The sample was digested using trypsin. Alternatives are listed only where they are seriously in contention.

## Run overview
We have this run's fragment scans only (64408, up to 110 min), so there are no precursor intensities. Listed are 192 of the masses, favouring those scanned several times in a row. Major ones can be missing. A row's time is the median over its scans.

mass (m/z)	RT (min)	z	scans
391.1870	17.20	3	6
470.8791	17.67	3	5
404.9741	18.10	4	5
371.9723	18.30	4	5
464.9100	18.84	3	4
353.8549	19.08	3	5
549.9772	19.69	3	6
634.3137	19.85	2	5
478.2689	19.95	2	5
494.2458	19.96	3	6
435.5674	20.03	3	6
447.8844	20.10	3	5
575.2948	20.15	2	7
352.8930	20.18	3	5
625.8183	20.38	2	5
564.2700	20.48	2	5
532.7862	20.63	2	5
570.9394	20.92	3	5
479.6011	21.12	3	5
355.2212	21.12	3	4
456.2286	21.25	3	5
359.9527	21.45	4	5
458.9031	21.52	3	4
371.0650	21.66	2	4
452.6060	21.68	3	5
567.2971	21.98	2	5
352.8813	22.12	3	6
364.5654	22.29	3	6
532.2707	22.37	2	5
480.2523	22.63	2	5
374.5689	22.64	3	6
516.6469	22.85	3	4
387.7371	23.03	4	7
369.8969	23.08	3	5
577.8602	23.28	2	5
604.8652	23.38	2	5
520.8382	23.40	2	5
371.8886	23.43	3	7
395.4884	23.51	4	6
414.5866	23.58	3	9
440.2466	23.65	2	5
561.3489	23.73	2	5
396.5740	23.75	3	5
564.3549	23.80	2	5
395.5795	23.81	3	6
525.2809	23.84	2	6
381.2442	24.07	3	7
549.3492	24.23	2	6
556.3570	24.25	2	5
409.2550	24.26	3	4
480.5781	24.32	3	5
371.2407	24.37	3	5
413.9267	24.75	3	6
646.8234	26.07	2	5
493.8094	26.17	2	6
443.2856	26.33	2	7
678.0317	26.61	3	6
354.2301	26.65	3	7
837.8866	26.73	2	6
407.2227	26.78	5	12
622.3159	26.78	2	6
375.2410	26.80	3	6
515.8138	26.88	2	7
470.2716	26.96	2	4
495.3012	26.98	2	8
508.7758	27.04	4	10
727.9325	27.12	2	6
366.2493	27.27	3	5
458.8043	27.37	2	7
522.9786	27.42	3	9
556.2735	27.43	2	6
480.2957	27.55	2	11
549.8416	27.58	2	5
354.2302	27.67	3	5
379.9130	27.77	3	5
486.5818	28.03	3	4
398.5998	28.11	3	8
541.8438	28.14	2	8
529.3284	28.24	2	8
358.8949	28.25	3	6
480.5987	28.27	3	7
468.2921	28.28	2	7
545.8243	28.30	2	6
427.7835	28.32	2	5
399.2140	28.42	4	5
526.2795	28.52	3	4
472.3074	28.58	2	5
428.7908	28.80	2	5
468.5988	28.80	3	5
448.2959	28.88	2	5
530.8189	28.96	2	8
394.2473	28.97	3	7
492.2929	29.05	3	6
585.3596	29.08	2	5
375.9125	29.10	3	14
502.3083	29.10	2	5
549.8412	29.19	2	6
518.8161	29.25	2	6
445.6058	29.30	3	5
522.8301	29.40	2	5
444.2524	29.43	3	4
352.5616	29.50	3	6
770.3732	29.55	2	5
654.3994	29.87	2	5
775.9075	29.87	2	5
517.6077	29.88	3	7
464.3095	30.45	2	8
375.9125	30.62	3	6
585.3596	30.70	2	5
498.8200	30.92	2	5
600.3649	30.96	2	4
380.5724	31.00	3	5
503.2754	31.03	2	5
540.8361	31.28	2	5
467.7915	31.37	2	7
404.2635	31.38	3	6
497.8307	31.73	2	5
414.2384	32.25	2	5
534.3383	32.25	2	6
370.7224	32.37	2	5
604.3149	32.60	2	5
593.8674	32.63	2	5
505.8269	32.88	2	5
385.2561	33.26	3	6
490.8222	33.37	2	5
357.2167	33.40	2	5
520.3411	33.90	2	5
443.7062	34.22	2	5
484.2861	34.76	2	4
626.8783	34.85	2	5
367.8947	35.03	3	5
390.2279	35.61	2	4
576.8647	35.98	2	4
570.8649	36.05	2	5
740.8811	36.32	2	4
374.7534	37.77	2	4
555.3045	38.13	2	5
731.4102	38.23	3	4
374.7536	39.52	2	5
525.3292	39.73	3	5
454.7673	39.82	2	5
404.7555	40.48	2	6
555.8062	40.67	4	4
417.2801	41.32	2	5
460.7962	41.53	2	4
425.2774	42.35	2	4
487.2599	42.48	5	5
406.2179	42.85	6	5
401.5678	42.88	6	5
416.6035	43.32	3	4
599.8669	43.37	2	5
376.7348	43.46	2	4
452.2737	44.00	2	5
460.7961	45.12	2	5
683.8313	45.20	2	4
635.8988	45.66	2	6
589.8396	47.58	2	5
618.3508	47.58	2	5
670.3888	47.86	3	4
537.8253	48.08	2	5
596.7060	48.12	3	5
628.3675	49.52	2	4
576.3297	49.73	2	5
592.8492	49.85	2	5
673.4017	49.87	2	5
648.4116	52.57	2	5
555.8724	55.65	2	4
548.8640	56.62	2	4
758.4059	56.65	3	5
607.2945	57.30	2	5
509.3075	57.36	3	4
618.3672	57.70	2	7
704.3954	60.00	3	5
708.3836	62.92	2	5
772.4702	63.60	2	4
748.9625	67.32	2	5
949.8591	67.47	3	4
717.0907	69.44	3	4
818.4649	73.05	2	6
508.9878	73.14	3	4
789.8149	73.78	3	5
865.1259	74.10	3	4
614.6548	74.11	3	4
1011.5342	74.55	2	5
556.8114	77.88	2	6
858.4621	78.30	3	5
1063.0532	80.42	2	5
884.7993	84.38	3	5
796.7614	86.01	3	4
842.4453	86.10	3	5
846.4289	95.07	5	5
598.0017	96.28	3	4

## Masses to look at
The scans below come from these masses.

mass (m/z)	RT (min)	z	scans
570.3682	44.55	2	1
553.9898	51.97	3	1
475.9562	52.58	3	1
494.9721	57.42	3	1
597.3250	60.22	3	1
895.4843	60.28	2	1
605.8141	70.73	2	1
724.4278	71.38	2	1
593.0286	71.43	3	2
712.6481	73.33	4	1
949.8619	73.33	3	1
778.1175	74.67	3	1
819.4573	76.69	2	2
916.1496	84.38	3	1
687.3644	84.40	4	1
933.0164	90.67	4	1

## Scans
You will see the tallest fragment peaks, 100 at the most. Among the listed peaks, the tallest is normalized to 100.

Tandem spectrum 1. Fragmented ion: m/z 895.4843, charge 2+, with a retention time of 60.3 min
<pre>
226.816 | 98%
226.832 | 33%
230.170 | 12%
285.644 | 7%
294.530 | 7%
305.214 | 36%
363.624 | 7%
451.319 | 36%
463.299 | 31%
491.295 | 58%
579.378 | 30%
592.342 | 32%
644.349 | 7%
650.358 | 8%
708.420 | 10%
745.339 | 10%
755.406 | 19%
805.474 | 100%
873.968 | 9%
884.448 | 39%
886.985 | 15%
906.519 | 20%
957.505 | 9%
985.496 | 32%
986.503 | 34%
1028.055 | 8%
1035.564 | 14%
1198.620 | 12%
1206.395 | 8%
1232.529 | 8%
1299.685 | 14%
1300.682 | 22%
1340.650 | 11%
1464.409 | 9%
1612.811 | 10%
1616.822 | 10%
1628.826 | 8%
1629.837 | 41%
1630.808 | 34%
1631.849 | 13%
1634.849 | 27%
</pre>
Peaks accounted for: y_1 +K(tmtpro) = 451.319 | y_2 +Q = 579.378 | y_3 +E = 708.420 | y_4 +P = 805.474 | y_5 +T = 906.519 | y_6 +E = 1035.564 | y_7 +Y = 1198.620 | y_8 +T = 1299.685 | b_1 +(tmtpro)-W = 491.295 | b_2 +T = 592.342 | b_3 +Y = 755.406 | b_4 +E = 884.448 | b_5 +T = 985.496 | a_1 = 463.299 | a_5 = 957.505 | intact tag = 305.214 | b_5 M+1 = 986.503 | y_8 M+1 = 1300.682
Possible identities: {"(tmtpro)-WTYETPEQK(tmtpro)": "99%"}

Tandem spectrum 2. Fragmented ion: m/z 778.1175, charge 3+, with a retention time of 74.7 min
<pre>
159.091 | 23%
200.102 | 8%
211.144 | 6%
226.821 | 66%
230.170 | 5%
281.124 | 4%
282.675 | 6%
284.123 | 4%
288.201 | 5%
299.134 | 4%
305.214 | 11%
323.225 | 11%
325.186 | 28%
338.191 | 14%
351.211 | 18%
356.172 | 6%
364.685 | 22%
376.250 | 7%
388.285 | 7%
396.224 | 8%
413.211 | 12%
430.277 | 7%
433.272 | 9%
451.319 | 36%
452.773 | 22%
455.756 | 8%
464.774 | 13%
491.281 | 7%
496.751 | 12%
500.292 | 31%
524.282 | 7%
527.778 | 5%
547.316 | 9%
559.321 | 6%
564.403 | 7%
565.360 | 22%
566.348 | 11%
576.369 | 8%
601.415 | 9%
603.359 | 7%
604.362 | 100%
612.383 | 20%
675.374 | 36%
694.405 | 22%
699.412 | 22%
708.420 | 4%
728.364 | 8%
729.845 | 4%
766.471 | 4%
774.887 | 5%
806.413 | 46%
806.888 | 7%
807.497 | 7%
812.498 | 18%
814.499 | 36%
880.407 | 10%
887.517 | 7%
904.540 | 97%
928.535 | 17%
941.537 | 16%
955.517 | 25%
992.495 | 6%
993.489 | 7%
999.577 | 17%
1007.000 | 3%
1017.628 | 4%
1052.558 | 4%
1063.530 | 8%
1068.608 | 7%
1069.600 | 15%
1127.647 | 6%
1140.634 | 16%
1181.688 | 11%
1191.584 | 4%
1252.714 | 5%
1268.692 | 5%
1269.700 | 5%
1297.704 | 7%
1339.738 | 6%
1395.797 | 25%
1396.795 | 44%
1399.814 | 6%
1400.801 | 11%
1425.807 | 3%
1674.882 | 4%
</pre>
Peaks accounted for: y_1 +K(tmtpro) = 451.319 | y_2 +N = 565.360 | y_3 +E = 694.405 | y_4 +L = 807.497 | y_5 +P = 904.540 | y_5^2 = 452.773 | y_6 +I = 1017.628 | y_8^2 +TS = 603.359 | b_2 +(tmtpro)-EG = 491.281 | b_3 +L = 604.362 | b_5 +PI = 814.499 | b_6 +N = 928.535 | b_7 +A = 999.577 | b_8 +Q = 1127.647 | y_5-17 = 887.517 | y_15-17^2 = 941.537 | b_10-18 = 1297.704 | a_3 = 576.369 | int PIN = 325.186 | int PINA = 396.224 | int PINAQ = 524.282 | intact tag = 305.214
Possible identities: {"(tmtpro)-EGLPINAQTSIPLENK(tmtpro)": "99%"}
Probably mixed in: (tmtpro)-QNQMWAQAQELSPQVIR/3 at m/z 777.74, with y_2 = 288.201 | b_2 = 547.316 | y_5 = 612.383 | b_3 = 675.374 | y_6 = 699.412 | b_4 = 806.413 | y_7 = 812.498 | b_5 = 992.495 | b_6 = 1063.530 | y_9 = 1069.600 | y_10 = 1140.634 | b_7 = 1191.584 | y_11 = 1268.692 | y_12 = 1339.738

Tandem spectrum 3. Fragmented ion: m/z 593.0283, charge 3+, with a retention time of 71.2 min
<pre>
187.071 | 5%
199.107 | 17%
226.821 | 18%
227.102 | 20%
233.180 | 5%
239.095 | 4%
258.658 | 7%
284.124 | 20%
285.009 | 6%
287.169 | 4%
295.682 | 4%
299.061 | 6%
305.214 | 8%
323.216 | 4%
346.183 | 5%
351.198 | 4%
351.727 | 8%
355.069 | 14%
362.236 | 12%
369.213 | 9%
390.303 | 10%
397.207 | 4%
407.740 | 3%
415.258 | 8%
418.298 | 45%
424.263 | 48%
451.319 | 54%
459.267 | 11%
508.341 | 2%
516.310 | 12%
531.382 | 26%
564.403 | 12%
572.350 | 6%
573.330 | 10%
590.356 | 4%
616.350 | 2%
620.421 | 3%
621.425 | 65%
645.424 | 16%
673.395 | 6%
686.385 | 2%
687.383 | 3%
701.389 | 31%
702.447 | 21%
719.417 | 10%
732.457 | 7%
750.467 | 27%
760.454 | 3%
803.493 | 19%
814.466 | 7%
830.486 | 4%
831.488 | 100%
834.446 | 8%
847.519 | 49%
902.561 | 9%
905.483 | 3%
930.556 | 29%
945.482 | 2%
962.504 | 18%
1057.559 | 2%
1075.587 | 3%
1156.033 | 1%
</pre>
Peaks accounted for: y_1 +K(tmtpro) = 451.319 | y_2 +L = 564.403 | y_3 +G = 621.425 | y_4 +E = 750.467 | y_5 +P = 847.519 | y_5^2 = 424.263 | b_1 +(tmtpro)-I = 418.298 | b_2 +I = 531.382 | b_3 +N = 645.424 | b_4 +G = 702.447 | b_5 +E = 831.488 | b_6 +V = 930.556 | y_4-18 = 732.457 | y_5-17 = 830.486 | y_5-18^2 = 415.258 | b_5-17 = 814.466 | a_1 = 390.303 | a_5 = 803.493 | a_6 = 902.561 | int GE = 187.071 | int PE-28 = 199.107 | int PE = 227.102 | int PEG = 284.124 | int PEGL = 397.207 | intact tag = 305.214
Possible identities: {"(tmtpro)-IINGEVPEGLK(tmtpro)": "99%"}

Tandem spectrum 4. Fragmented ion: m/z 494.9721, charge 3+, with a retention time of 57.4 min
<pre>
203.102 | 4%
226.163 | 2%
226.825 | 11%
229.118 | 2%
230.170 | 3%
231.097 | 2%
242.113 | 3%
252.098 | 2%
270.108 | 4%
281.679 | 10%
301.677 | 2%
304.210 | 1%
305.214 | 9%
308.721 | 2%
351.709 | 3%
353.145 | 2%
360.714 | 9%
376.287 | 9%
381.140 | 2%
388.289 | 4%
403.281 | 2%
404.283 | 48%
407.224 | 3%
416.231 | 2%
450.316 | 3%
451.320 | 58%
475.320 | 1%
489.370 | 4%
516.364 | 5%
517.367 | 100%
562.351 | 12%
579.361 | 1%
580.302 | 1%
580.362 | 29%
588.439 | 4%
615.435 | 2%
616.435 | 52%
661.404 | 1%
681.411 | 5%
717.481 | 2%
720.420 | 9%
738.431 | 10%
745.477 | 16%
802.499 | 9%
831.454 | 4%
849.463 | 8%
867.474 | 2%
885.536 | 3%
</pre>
Peaks accounted for: y_1 +K(tmtpro) = 451.320 | y_1^2 = 226.163 | y_2 +E = 580.362 | y_3 +T = 681.411 | y_4 +G = 738.431 | y_5 +E = 867.474 | b_1 +(tmtpro)-V = 404.283 | b_2 +L = 517.367 | b_3 +V = 616.435 | b_4 +E = 745.477 | b_5 +G = 802.499 | y_2-18 = 562.351 | y_2-18^2 = 281.679 | y_4-18 = 720.420 | y_4-18^2 = 360.714 | y_5-18 = 849.463 | b_6-18 = 885.536 | a_1 = 376.287 | a_2 = 489.370 | a_3 = 588.439 | a_4 = 717.481 | int TE-28 = 203.102 | int VE = 229.118 | int TE = 231.097 | intact tag = 305.214
Possible identities: {"(tmtpro)-VLVEGTEK(tmtpro)": "99%"}

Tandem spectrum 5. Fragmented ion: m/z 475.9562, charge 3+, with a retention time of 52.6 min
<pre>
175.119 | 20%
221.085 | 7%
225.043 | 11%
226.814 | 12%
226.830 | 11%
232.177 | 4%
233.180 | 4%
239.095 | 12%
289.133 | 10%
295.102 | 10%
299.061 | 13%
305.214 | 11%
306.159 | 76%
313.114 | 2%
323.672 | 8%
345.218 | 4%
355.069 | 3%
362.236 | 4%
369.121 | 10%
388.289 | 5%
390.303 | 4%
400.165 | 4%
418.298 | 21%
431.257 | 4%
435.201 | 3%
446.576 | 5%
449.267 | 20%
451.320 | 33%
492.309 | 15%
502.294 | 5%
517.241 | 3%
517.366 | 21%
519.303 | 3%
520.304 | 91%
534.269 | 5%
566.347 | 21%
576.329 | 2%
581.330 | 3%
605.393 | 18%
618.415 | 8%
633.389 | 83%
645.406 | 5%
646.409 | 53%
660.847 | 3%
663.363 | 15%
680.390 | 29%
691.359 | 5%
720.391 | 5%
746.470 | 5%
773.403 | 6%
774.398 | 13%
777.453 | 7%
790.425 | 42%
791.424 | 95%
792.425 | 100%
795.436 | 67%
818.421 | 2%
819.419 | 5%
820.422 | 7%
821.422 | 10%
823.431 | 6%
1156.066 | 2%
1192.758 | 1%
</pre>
Peaks accounted for: y_1 +K(tmtpro) = 451.320 | y_2 +D = 566.347 | y_3 +N = 680.390 | b_1 +(tmtpro)-G = 362.236 | b_2 +S = 449.267 | b_3 +A = 520.304 | b_4 +L = 633.389 | b_5 +I = 746.470 | y_3-17 = 663.363 | b_2-18 = 431.257 | b_3-18 = 502.294 | a_3 = 492.309 | a_4 = 605.393 | intact tag = 305.214
Possible identities: {"(tmtpro)-GSALINDK(tmtpro)": "99%"}

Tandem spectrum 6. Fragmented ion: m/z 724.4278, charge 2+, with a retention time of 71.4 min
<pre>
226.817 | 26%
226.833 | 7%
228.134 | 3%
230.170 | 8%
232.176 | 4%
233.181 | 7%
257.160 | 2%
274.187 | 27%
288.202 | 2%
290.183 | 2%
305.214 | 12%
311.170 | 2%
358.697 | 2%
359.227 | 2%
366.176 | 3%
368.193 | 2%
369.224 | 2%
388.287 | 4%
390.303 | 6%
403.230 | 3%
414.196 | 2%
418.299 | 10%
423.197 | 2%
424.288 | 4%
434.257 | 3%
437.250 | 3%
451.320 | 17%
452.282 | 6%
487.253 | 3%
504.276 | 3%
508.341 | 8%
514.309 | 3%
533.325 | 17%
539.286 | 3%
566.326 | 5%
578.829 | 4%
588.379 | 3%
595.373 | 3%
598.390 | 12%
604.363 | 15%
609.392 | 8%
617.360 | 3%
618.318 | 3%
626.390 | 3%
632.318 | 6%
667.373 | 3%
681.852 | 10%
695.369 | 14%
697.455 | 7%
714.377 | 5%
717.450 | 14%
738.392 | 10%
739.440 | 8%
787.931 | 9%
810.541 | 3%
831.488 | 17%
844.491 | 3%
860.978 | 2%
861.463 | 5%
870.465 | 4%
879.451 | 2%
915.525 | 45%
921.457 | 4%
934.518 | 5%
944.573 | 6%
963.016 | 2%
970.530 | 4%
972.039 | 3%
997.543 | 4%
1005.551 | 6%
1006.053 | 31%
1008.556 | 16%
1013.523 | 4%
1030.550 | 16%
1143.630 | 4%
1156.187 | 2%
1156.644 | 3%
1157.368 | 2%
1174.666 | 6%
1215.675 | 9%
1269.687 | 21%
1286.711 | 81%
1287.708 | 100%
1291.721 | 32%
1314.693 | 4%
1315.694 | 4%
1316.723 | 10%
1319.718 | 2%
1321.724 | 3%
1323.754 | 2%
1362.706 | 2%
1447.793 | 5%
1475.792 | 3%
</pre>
Peaks accounted for: y_2 +VR = 274.187 | y_3 +E = 403.230 | y_4 +T = 504.276 | y_5 +I = 617.360 | y_7 +IN = 844.491 | y_8 +A = 915.525 | y_9 +D = 1030.550 | b_1 +(tmtpro)-I = 418.299 | b_2 +D = 533.325 | b_3 +A = 604.363 | b_4 +I = 717.450 | b_5 +N = 831.488 | b_6 +I = 944.573 | b_8 +TE = 1174.666 | y_2-17 = 257.160 | y_4-17 = 487.253 | y_6-17 = 714.377 | y_9-17 = 1013.523 | b_8-18 = 1156.644 | a_1 = 390.303 | int DAIN = 414.196 | intact tag = 305.214
Possible identities: {"(tmtpro)-IDAINITEVR": "99%"}
Probably mixed in: (tmtpro)-FNEPERGEVIVFK(tmtpro)/3 at m/z 724.75, with y_1 = 451.320 | b_2 = 566.326 | y_2 = 598.390 | b_3 = 695.369 | y_3 = 697.455 | y_4 = 810.541 | b_5 = 921.457

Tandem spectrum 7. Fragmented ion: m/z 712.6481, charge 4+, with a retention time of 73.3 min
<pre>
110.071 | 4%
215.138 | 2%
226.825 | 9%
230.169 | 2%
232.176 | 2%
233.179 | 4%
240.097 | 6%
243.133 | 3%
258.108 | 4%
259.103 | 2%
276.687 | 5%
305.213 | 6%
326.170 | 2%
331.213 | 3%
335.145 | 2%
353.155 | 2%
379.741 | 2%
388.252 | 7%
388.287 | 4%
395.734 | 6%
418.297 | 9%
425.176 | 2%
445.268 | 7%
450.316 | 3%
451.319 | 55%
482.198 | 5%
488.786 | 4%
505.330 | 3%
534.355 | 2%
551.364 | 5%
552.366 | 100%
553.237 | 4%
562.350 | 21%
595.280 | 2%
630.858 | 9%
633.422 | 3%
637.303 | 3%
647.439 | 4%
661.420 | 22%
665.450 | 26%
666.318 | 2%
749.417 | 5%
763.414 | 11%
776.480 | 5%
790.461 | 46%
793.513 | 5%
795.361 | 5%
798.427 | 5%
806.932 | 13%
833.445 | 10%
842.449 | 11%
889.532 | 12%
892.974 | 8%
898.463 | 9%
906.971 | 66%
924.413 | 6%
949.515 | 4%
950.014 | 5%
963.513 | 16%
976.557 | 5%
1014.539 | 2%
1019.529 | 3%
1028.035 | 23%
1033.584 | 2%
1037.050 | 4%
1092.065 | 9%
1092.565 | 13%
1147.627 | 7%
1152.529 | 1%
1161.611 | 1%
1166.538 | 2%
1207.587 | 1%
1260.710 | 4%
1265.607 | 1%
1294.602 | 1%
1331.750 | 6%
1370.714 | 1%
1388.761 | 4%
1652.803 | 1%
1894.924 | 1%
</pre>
Peaks accounted for: y_1 +K(tmtpro) = 451.319 | y_2 +T = 552.366 | y_2^2 = 276.687 | y_3 +L = 665.450 | y_4 +Q = 793.513 | b_1 +(tmtpro)-L = 418.297 | b_2 +S = 505.330 | b_3 +G = 562.350 | b_4 +V = 661.420 | b_5 +E = 790.461 | b_6 +V = 889.532 | b_7 +S = 976.557 | b_8 +G = 1033.584 | b_9 +N = 1147.627 | b_10 +L = 1260.710 | b_11 +A = 1331.750 | b_12 +G = 1388.761 | b_13^2 +H = 763.414 | b_14^2 +S = 806.932 | b_15^2 +A = 842.449 | b_16^2 +E = 906.971 | b_17^2 +I = 963.513 | b_18^2 +E = 1028.035 | b_19^2 +Q = 1092.065 | y_3-18 = 647.439 | y_4-17 = 776.480 | y_4-18^2 = 388.252 | b_14-17^2 = 798.427 | b_15-18^2 = 833.445 | b_16-17^2 = 898.463 | b_18-17^2 = 1019.529 | a_3 = 534.355 | a_4 = 633.422 | int LT = 215.138 | int EQ-18 = 240.097 | int EI = 243.133 | int EQ = 258.108 | int SGN = 259.103 | int AGHS = 353.155 | int HSAE = 425.176 | H immonium = 110.071 | intact tag = 305.213 | b_19^2 M+1 = 1092.565
Possible identities: {"(tmtpro)-LSGVEVSGNLAGHSAEIEQLTK(tmtpro)": "99%"}

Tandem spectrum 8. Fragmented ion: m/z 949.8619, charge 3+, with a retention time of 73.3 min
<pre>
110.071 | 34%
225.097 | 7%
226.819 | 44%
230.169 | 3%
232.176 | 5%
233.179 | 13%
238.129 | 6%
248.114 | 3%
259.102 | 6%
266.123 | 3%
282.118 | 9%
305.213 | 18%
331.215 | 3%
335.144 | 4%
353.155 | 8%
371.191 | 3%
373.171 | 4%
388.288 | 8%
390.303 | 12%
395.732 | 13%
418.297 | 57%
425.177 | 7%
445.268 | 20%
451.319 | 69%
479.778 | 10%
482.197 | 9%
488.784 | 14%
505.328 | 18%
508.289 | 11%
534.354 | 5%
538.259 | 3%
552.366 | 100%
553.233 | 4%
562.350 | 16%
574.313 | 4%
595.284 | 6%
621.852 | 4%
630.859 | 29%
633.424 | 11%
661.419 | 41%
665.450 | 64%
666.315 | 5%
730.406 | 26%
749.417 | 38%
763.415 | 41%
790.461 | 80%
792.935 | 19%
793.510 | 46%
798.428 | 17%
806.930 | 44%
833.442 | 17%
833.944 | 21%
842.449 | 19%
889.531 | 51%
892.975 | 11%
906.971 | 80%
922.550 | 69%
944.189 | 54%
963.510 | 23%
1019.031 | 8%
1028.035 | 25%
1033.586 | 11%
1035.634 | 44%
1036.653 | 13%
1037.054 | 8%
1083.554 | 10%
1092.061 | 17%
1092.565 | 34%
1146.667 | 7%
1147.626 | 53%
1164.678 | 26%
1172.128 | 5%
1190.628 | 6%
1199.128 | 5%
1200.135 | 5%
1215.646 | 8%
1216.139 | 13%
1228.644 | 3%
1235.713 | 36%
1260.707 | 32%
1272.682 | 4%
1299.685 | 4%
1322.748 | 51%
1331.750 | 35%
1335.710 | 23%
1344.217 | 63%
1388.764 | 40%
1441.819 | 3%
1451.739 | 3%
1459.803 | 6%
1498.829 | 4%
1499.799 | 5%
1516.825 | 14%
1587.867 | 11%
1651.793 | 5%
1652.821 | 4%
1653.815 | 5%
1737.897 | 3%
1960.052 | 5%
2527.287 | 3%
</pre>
The same neutral mass as scan 7, at another charge and at about the same time. Recurring here: that scan's b_16^2, b_17^2, b_18^2, b_19^2, y_1, y_2, y_3 and y_4.
Peaks accounted for: y_1 +K(tmtpro) = 451.319 | y_2 +T = 552.366 | y_3 +L = 665.450 | y_4 +Q = 793.510 | y_5 +E = 922.550 | y_6 +I = 1035.634 | y_7 +E = 1164.678 | y_8 +A = 1235.713 | y_9 +S = 1322.748 | y_10 +H = 1459.803 | y_10^2 = 730.406 | y_11 +G = 1516.825 | y_12 +A = 1587.867 | y_20^2 = 1172.128 | y_21^2 +S = 1215.646 | b_1 +(tmtpro)-L = 418.297 | b_2 +S = 505.328 | b_3 +G = 562.350 | b_4 +V = 661.419 | b_5 +E = 790.461 | b_6 +V = 889.531 | b_8 +SG = 1033.586 | b_9 +N = 1147.626 | b_10 +L = 1260.707 | b_11 +A = 1331.750 | b_12 +G = 1388.764 | b_13^2 +H = 763.415 | b_14^2 +S = 806.930 | b_15^2 +A = 842.449 | b_16^2 +E = 906.971 | b_17^2 +I = 963.510 | b_18^2 +E = 1028.035 | b_19^2 +Q = 1092.061 | b_21^2 +LT = 1199.128 | y_7-18 = 1146.667 | y_11-17 = 1499.799 | b_15-18^2 = 833.442 | b_15-17^2 = 833.944 | b_18-18^2 = 1019.031 | b_19-17^2 = 1083.554 | a_1 = 390.303 | a_3 = 534.354 | a_4 = 633.424 | p-17^3 = 944.189 | int HS = 225.097 | int SGN = 259.102 | int AGH = 266.123 | int GHS = 282.118 | int AGHS = 353.155 | int IEQ = 371.191 | int SGVE = 373.171 | int HSAE = 425.177 | H immonium = 110.071 | intact tag = 305.213 | b_19^2 M+1 = 1092.565 | y_21^2 M+1 = 1216.139
Possible identities: {"(tmtpro)-LSGVEVSGNLAGHSAEIEQLTK(tmtpro)": "99%"}

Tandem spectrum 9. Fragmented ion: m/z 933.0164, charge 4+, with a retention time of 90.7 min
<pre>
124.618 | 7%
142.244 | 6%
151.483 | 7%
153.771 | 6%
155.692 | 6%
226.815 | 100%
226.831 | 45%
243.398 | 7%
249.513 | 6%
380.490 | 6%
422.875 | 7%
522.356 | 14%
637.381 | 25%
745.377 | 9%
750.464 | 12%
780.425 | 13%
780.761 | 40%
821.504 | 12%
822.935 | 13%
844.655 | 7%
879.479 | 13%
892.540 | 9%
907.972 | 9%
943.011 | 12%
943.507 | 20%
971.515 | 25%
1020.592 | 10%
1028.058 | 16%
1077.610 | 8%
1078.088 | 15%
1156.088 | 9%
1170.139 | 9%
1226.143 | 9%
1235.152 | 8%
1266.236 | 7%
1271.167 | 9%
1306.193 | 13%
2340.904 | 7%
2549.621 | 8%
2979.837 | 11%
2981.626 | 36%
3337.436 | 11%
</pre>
Peaks accounted for: y_2 +AK(tmtpro) = 522.356 | y_3 +D = 637.381 | y_4 +I = 750.464 | y_5 +A = 821.504 | y_6 +A = 892.540 | y_7 +Q = 1020.592 | b_16^2 = 943.011 | b_17^2 +G = 971.515 | b_18^2 +I = 1028.058 | b_21^2 +VNA = 1170.139 | y_23-18^2 = 1235.152 | b_22-17^2 = 1226.143 | b_16^2 M+1 = 943.507
Possible identities: {"(tmtpro)-RTATPLSPNSANELGAGIVNAEAAVQAAIDAK(tmtpro)": "90%"}

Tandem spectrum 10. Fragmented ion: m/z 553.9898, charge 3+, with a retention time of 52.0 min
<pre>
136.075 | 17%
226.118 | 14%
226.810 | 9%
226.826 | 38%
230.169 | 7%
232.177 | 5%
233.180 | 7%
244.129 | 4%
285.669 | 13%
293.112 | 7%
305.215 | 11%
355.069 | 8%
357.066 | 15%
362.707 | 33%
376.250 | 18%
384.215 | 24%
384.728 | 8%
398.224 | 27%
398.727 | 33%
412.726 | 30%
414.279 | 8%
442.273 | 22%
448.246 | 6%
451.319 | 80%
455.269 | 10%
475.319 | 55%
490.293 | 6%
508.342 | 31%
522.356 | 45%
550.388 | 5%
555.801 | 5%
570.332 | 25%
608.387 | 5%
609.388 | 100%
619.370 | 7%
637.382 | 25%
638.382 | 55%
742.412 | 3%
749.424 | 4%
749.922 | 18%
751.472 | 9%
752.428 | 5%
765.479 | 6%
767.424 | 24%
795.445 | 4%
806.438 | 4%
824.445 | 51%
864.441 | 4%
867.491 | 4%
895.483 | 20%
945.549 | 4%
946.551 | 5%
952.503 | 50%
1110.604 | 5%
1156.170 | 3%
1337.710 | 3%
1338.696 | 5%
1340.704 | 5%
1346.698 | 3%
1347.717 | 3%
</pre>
Peaks accounted for: y_1 +K(tmtpro) = 451.319 | y_2 +A = 522.356 | y_3 +S = 609.388 | y_5 +GV = 765.479 | b_1 +(tmtpro)-A = 376.250 | b_2 +V = 475.319 | b_3 +Y = 638.382 | b_4 +Q(deam) = 767.424 | b_5 +G = 824.445 | b_6 +A = 895.483 | b_7 +G = 952.503 | b_5-18 = 806.438 | a_6 = 867.491 | int GVS-18 = 226.118 | int GVS = 244.129 | int YQ(deam) = 293.112 | Y immonium = 136.075 | intact tag = 305.215
Possible identities: {"(tmtpro)-AVYQ(deam)GAGVSAK(tmtpro)": "99%"}

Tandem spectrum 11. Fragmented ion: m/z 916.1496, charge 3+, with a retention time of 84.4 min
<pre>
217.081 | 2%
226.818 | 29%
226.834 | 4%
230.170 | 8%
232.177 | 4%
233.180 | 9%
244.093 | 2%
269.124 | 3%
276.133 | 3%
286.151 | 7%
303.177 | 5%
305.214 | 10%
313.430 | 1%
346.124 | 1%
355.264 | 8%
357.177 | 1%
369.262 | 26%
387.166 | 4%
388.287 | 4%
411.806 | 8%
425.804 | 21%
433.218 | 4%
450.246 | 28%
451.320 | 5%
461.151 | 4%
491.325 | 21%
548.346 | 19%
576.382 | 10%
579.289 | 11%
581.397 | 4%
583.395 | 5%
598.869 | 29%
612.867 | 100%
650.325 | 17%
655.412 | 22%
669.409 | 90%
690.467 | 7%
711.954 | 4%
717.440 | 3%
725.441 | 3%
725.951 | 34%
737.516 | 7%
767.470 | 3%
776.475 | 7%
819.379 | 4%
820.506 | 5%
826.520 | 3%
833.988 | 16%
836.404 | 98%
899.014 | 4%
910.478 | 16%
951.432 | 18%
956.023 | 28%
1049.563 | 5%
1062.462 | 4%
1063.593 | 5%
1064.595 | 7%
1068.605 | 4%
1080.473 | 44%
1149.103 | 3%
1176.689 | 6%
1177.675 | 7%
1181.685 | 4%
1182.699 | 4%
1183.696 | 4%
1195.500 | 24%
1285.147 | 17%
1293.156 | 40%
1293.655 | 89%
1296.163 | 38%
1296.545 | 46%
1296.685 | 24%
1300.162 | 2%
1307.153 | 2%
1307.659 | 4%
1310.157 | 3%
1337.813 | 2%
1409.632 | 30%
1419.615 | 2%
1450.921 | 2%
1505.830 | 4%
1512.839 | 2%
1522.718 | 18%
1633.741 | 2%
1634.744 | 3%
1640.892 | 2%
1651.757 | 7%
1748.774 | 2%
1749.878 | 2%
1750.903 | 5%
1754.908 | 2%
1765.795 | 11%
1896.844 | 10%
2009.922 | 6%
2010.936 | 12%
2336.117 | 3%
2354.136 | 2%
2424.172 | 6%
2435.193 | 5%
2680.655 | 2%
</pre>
Peaks accounted for: y_2 +QR = 303.177 | y_3 +F = 450.246 | y_4 +E = 579.289 | y_5 +A = 650.325 | y_6 +W = 836.404 | y_7 +D = 951.432 | y_8 +E = 1080.473 | y_9 +D = 1195.500 | y_10 +T = 1296.545 | y_11 +I = 1409.632 | y_12 +L = 1522.718 | y_13 +E = 1651.757 | y_14 +N = 1765.795 | y_15 +M = 1896.844 | y_16 +I = 2009.922 | b_1 +(tmtpro)-K(tmtpro) = 737.516 | b_1^2 = 369.262 | b_2^2 +I = 425.804 | b_3^2 +M = 491.325 | b_4^2 +N = 548.346 | b_5^2 +E = 612.867 | b_6 +L = 1337.813 | b_6^2 = 669.409 | b_7^2 +I = 725.951 | b_8^2 +T = 776.475 | b_9^2 +D = 833.988 | b_11^2 +ED = 956.023 | b_14^2 +WAE = 1149.103 | y_2-17 = 286.151 | y_3-17 = 433.218 | y_6-17 = 819.379 | y_8-18 = 1062.462 | y_13-18 = 1633.741 | y_13-17 = 1634.744 | y_14-17 = 1748.774 | b_7-17^2 = 717.440 | b_8-18^2 = 767.470 | p-17^3 = 910.478 | int TD = 217.081 | int NE = 244.093 | int FQ = 276.133 | int TDE = 346.124 | int NEL = 357.177 | int WAE = 387.166 | int TDED = 461.151 | intact tag = 305.214 | y_16 M+1 = 2010.936
Possible identities: {"(tmtpro)-K(tmtpro)IMNELITDEDWAEFQR": "99%"}

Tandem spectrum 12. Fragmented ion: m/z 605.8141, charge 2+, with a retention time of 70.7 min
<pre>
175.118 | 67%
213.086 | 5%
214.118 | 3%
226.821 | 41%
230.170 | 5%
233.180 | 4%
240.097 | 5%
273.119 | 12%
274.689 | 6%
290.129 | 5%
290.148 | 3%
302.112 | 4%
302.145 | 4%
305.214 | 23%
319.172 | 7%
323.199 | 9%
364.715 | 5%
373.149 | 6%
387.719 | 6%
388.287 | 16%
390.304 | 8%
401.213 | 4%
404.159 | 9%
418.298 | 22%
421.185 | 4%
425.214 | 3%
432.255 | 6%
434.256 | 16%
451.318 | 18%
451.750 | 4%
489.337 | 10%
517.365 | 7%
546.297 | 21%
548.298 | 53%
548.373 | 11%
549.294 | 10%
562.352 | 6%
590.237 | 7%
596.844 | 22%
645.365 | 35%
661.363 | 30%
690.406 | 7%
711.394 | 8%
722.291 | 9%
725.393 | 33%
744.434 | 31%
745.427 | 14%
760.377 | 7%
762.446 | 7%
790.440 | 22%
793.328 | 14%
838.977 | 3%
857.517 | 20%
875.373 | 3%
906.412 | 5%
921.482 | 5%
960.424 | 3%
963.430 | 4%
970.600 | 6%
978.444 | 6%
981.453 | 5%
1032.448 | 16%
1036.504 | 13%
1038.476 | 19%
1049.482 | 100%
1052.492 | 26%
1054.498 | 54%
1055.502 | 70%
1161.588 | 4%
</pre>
Peaks accounted for: y_1 +R = 175.118 | y_2 +D = 290.148 | y_3 +M = 421.185 | y_5 +DW = 722.291 | y_6 +A = 793.328 | b_1 +(tmtpro)-L = 418.298 | b_2 +A = 489.337 | b_4 +DW = 790.440 | b_5 +M = 921.482 | b_6 +D = 1036.504 | y_2-17 = 273.119 | y_3-17 = 404.159 | y_4-17 = 590.237 | a_1 = 390.304 | a_4 = 762.446 | intact tag = 305.214
Possible identities: {"(tmtpro)-LADWMDR": "98%"}
Probably mixed in: (tmtpro)-ENPDK(tmtpro)EQLLVVNLSGR/4 at m/z 605.60, with y_3 = 319.172 | y_4 = 432.255 | y_5 = 546.297 | b_2 = 548.298 | y_6 = 645.365 | y_7 = 744.434 | b_4 = 760.377 | y_8 = 857.517 | y_9 = 970.600

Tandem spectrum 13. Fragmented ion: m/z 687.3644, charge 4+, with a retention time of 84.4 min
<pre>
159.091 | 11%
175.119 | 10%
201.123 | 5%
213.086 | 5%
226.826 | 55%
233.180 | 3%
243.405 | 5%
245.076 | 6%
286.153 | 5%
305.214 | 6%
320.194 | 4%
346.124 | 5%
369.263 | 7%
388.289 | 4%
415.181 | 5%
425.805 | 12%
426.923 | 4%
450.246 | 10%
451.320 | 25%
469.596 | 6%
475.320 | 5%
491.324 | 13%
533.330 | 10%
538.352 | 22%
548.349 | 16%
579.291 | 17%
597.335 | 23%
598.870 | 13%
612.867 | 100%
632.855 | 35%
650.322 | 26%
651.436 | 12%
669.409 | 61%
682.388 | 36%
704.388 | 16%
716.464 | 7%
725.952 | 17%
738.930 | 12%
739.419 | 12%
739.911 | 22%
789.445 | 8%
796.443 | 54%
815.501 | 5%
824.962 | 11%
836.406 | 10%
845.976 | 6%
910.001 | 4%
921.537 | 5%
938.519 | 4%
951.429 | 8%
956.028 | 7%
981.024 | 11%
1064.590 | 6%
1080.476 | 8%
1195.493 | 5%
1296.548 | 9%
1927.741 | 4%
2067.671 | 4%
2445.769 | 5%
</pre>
Same neutral mass as scan 11, at another charge and at about the same time. The peaks in common include scan 11's y_3, y_4, y_5, y_6, y_7, y_8, y_9 and y_10.
Peaks accounted for: y_1 +R = 175.119 | y_3 +FQ = 450.246 | y_4 +E = 579.291 | y_5 +A = 650.322 | y_6 +W = 836.406 | y_7 +D = 951.429 | y_8 +E = 1080.476 | y_9 +D = 1195.493 | y_10 +T = 1296.548 | b_1^2 +(tmtpro)-K(tmtpro) = 369.263 | b_2^2 +I = 425.805 | b_3^2 +M = 491.324 | b_4^2 +N = 548.349 | b_5^2 +E = 612.867 | b_6^2 +L = 669.409 | b_7^2 +I = 725.952 | b_11^2 = 956.028 | y_2-17 = 286.153 | int DE = 245.076 | int TDE = 346.124 | W immonium = 159.091 | intact tag = 305.214
Possible identities: {"(tmtpro)-K(tmtpro)IMNELITDEDWAEFQR": "99%"}

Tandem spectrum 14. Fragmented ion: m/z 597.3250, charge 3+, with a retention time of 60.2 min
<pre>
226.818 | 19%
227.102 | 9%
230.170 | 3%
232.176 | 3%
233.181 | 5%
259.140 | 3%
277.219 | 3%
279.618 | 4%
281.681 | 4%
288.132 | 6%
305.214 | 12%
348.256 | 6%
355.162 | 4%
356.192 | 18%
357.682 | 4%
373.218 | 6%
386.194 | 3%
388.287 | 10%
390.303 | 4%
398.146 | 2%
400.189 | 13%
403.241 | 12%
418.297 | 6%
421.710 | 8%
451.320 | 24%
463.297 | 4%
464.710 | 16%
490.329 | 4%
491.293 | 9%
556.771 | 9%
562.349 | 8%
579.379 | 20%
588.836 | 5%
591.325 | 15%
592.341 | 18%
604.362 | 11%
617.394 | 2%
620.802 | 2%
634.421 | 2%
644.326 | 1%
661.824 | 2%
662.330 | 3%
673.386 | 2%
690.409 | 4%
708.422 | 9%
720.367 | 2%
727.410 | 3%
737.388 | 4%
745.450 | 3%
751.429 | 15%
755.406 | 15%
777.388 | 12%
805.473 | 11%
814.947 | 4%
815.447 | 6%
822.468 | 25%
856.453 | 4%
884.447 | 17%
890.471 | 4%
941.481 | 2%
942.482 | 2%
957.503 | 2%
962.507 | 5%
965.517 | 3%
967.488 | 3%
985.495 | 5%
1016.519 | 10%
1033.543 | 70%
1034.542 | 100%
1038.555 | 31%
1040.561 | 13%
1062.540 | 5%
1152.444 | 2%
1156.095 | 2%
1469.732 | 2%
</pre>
Same neutral mass as scan 1, at another charge and at about the same time. Recurring here: scan 1's b_2, b_3, b_4, b_5, y_1, y_2, y_3 and y_4.
Peaks accounted for: y_1 +K(tmtpro) = 451.320 | y_2 +Q = 579.379 | y_3 +E = 708.422 | y_4 +P = 805.473 | y_4^2 = 403.241 | b_1 +(tmtpro)-W = 491.293 | b_2 +T = 592.341 | b_3 +Y = 755.406 | b_4 +E = 884.447 | b_5 +T = 985.495 | y_2-17 = 562.349 | y_2-17^2 = 281.681 | y_3-18 = 690.409 | b_3-18 = 737.388 | b_5-18 = 967.488 | a_1 = 463.297 | a_3 = 727.410 | a_4 = 856.453 | a_5 = 957.503 | p-18^3 = 591.325 | int PEQ = 355.162 | intact tag = 305.214
Possible identities: {"(tmtpro)-WTYETPEQK(tmtpro)": "99%"}

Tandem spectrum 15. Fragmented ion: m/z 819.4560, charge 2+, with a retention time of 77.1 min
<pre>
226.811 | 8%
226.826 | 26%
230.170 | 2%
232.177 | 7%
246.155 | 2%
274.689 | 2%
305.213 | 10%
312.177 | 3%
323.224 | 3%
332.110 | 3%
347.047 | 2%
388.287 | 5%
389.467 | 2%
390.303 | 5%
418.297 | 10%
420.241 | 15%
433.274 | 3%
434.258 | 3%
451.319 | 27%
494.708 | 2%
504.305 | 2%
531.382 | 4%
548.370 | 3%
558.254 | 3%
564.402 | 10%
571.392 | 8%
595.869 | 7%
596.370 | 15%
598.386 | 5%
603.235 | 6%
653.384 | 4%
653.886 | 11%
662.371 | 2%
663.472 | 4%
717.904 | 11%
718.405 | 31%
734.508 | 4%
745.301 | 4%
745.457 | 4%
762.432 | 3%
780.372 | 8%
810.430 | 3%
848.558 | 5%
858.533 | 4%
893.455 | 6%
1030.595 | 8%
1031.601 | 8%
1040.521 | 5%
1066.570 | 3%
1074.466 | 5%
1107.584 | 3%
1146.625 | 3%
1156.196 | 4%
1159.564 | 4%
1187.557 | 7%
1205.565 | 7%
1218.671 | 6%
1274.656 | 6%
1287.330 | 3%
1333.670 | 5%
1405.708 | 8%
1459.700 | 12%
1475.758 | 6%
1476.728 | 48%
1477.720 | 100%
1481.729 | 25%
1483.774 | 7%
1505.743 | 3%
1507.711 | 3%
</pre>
Peaks accounted for: y_1 +K(tmtpro) = 451.319 | y_2 +F = 598.386 | y_3 +F = 745.457 | y_4 +L = 858.533 | y_8 = 1218.671 | b_1 +(tmtpro)-N(deam) = 420.241 | b_5 = 780.372 | b_6 +L = 893.455 | b_7 +F = 1040.521 | intact tag = 305.213
Possible identities: {"(tmtpro)-N(deam)SSADLFFK(tmtpro)": "60%", "anything else": "40%"}

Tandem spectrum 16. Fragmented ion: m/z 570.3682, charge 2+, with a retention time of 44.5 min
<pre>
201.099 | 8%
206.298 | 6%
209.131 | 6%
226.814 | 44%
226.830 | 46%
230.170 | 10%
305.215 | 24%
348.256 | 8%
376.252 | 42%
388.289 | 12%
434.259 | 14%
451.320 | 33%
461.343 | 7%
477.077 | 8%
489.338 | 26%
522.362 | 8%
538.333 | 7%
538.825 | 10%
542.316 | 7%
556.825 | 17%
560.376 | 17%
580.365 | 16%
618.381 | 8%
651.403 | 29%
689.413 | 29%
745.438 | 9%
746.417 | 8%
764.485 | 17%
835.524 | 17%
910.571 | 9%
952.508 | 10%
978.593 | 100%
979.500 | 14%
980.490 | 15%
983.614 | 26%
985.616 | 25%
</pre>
Peaks accounted for: no assignments
Possible identities: no confident match

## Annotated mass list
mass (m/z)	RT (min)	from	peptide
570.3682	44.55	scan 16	not assigned
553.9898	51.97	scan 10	(tmtpro)-AVYQ(deam)GAGVSAK(tmtpro)
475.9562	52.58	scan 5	(tmtpro)-GSALINDK(tmtpro)
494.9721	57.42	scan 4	(tmtpro)-VLVEGTEK(tmtpro)
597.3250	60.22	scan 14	(tmtpro)-WTYETPEQK(tmtpro)
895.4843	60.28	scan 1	(tmtpro)-WTYETPEQK(tmtpro)
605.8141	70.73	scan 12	(tmtpro)-LADWMDR
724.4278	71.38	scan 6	(tmtpro)-IDAINITEVR
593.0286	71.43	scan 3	(tmtpro)-IINGEVPEGLK(tmtpro)
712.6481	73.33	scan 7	(tmtpro)-LSGVEVSGNLAGHSAEIEQLTK(tmtpro)
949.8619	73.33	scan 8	(tmtpro)-LSGVEVSGNLAGHSAEIEQLTK(tmtpro)
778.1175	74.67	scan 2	(tmtpro)-EGLPINAQTSIPLENK(tmtpro)
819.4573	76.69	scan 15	(tmtpro)-N(deam)SSADLFFK(tmtpro) (uncertain)
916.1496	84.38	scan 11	(tmtpro)-K(tmtpro)IMNELITDEDWAEFQR
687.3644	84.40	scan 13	(tmtpro)-K(tmtpro)IMNELITDEDWAEFQR
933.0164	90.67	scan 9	(tmtpro)-RTATPLSPNSANELGAGIVNAEAAVQAAIDAK(tmtpro)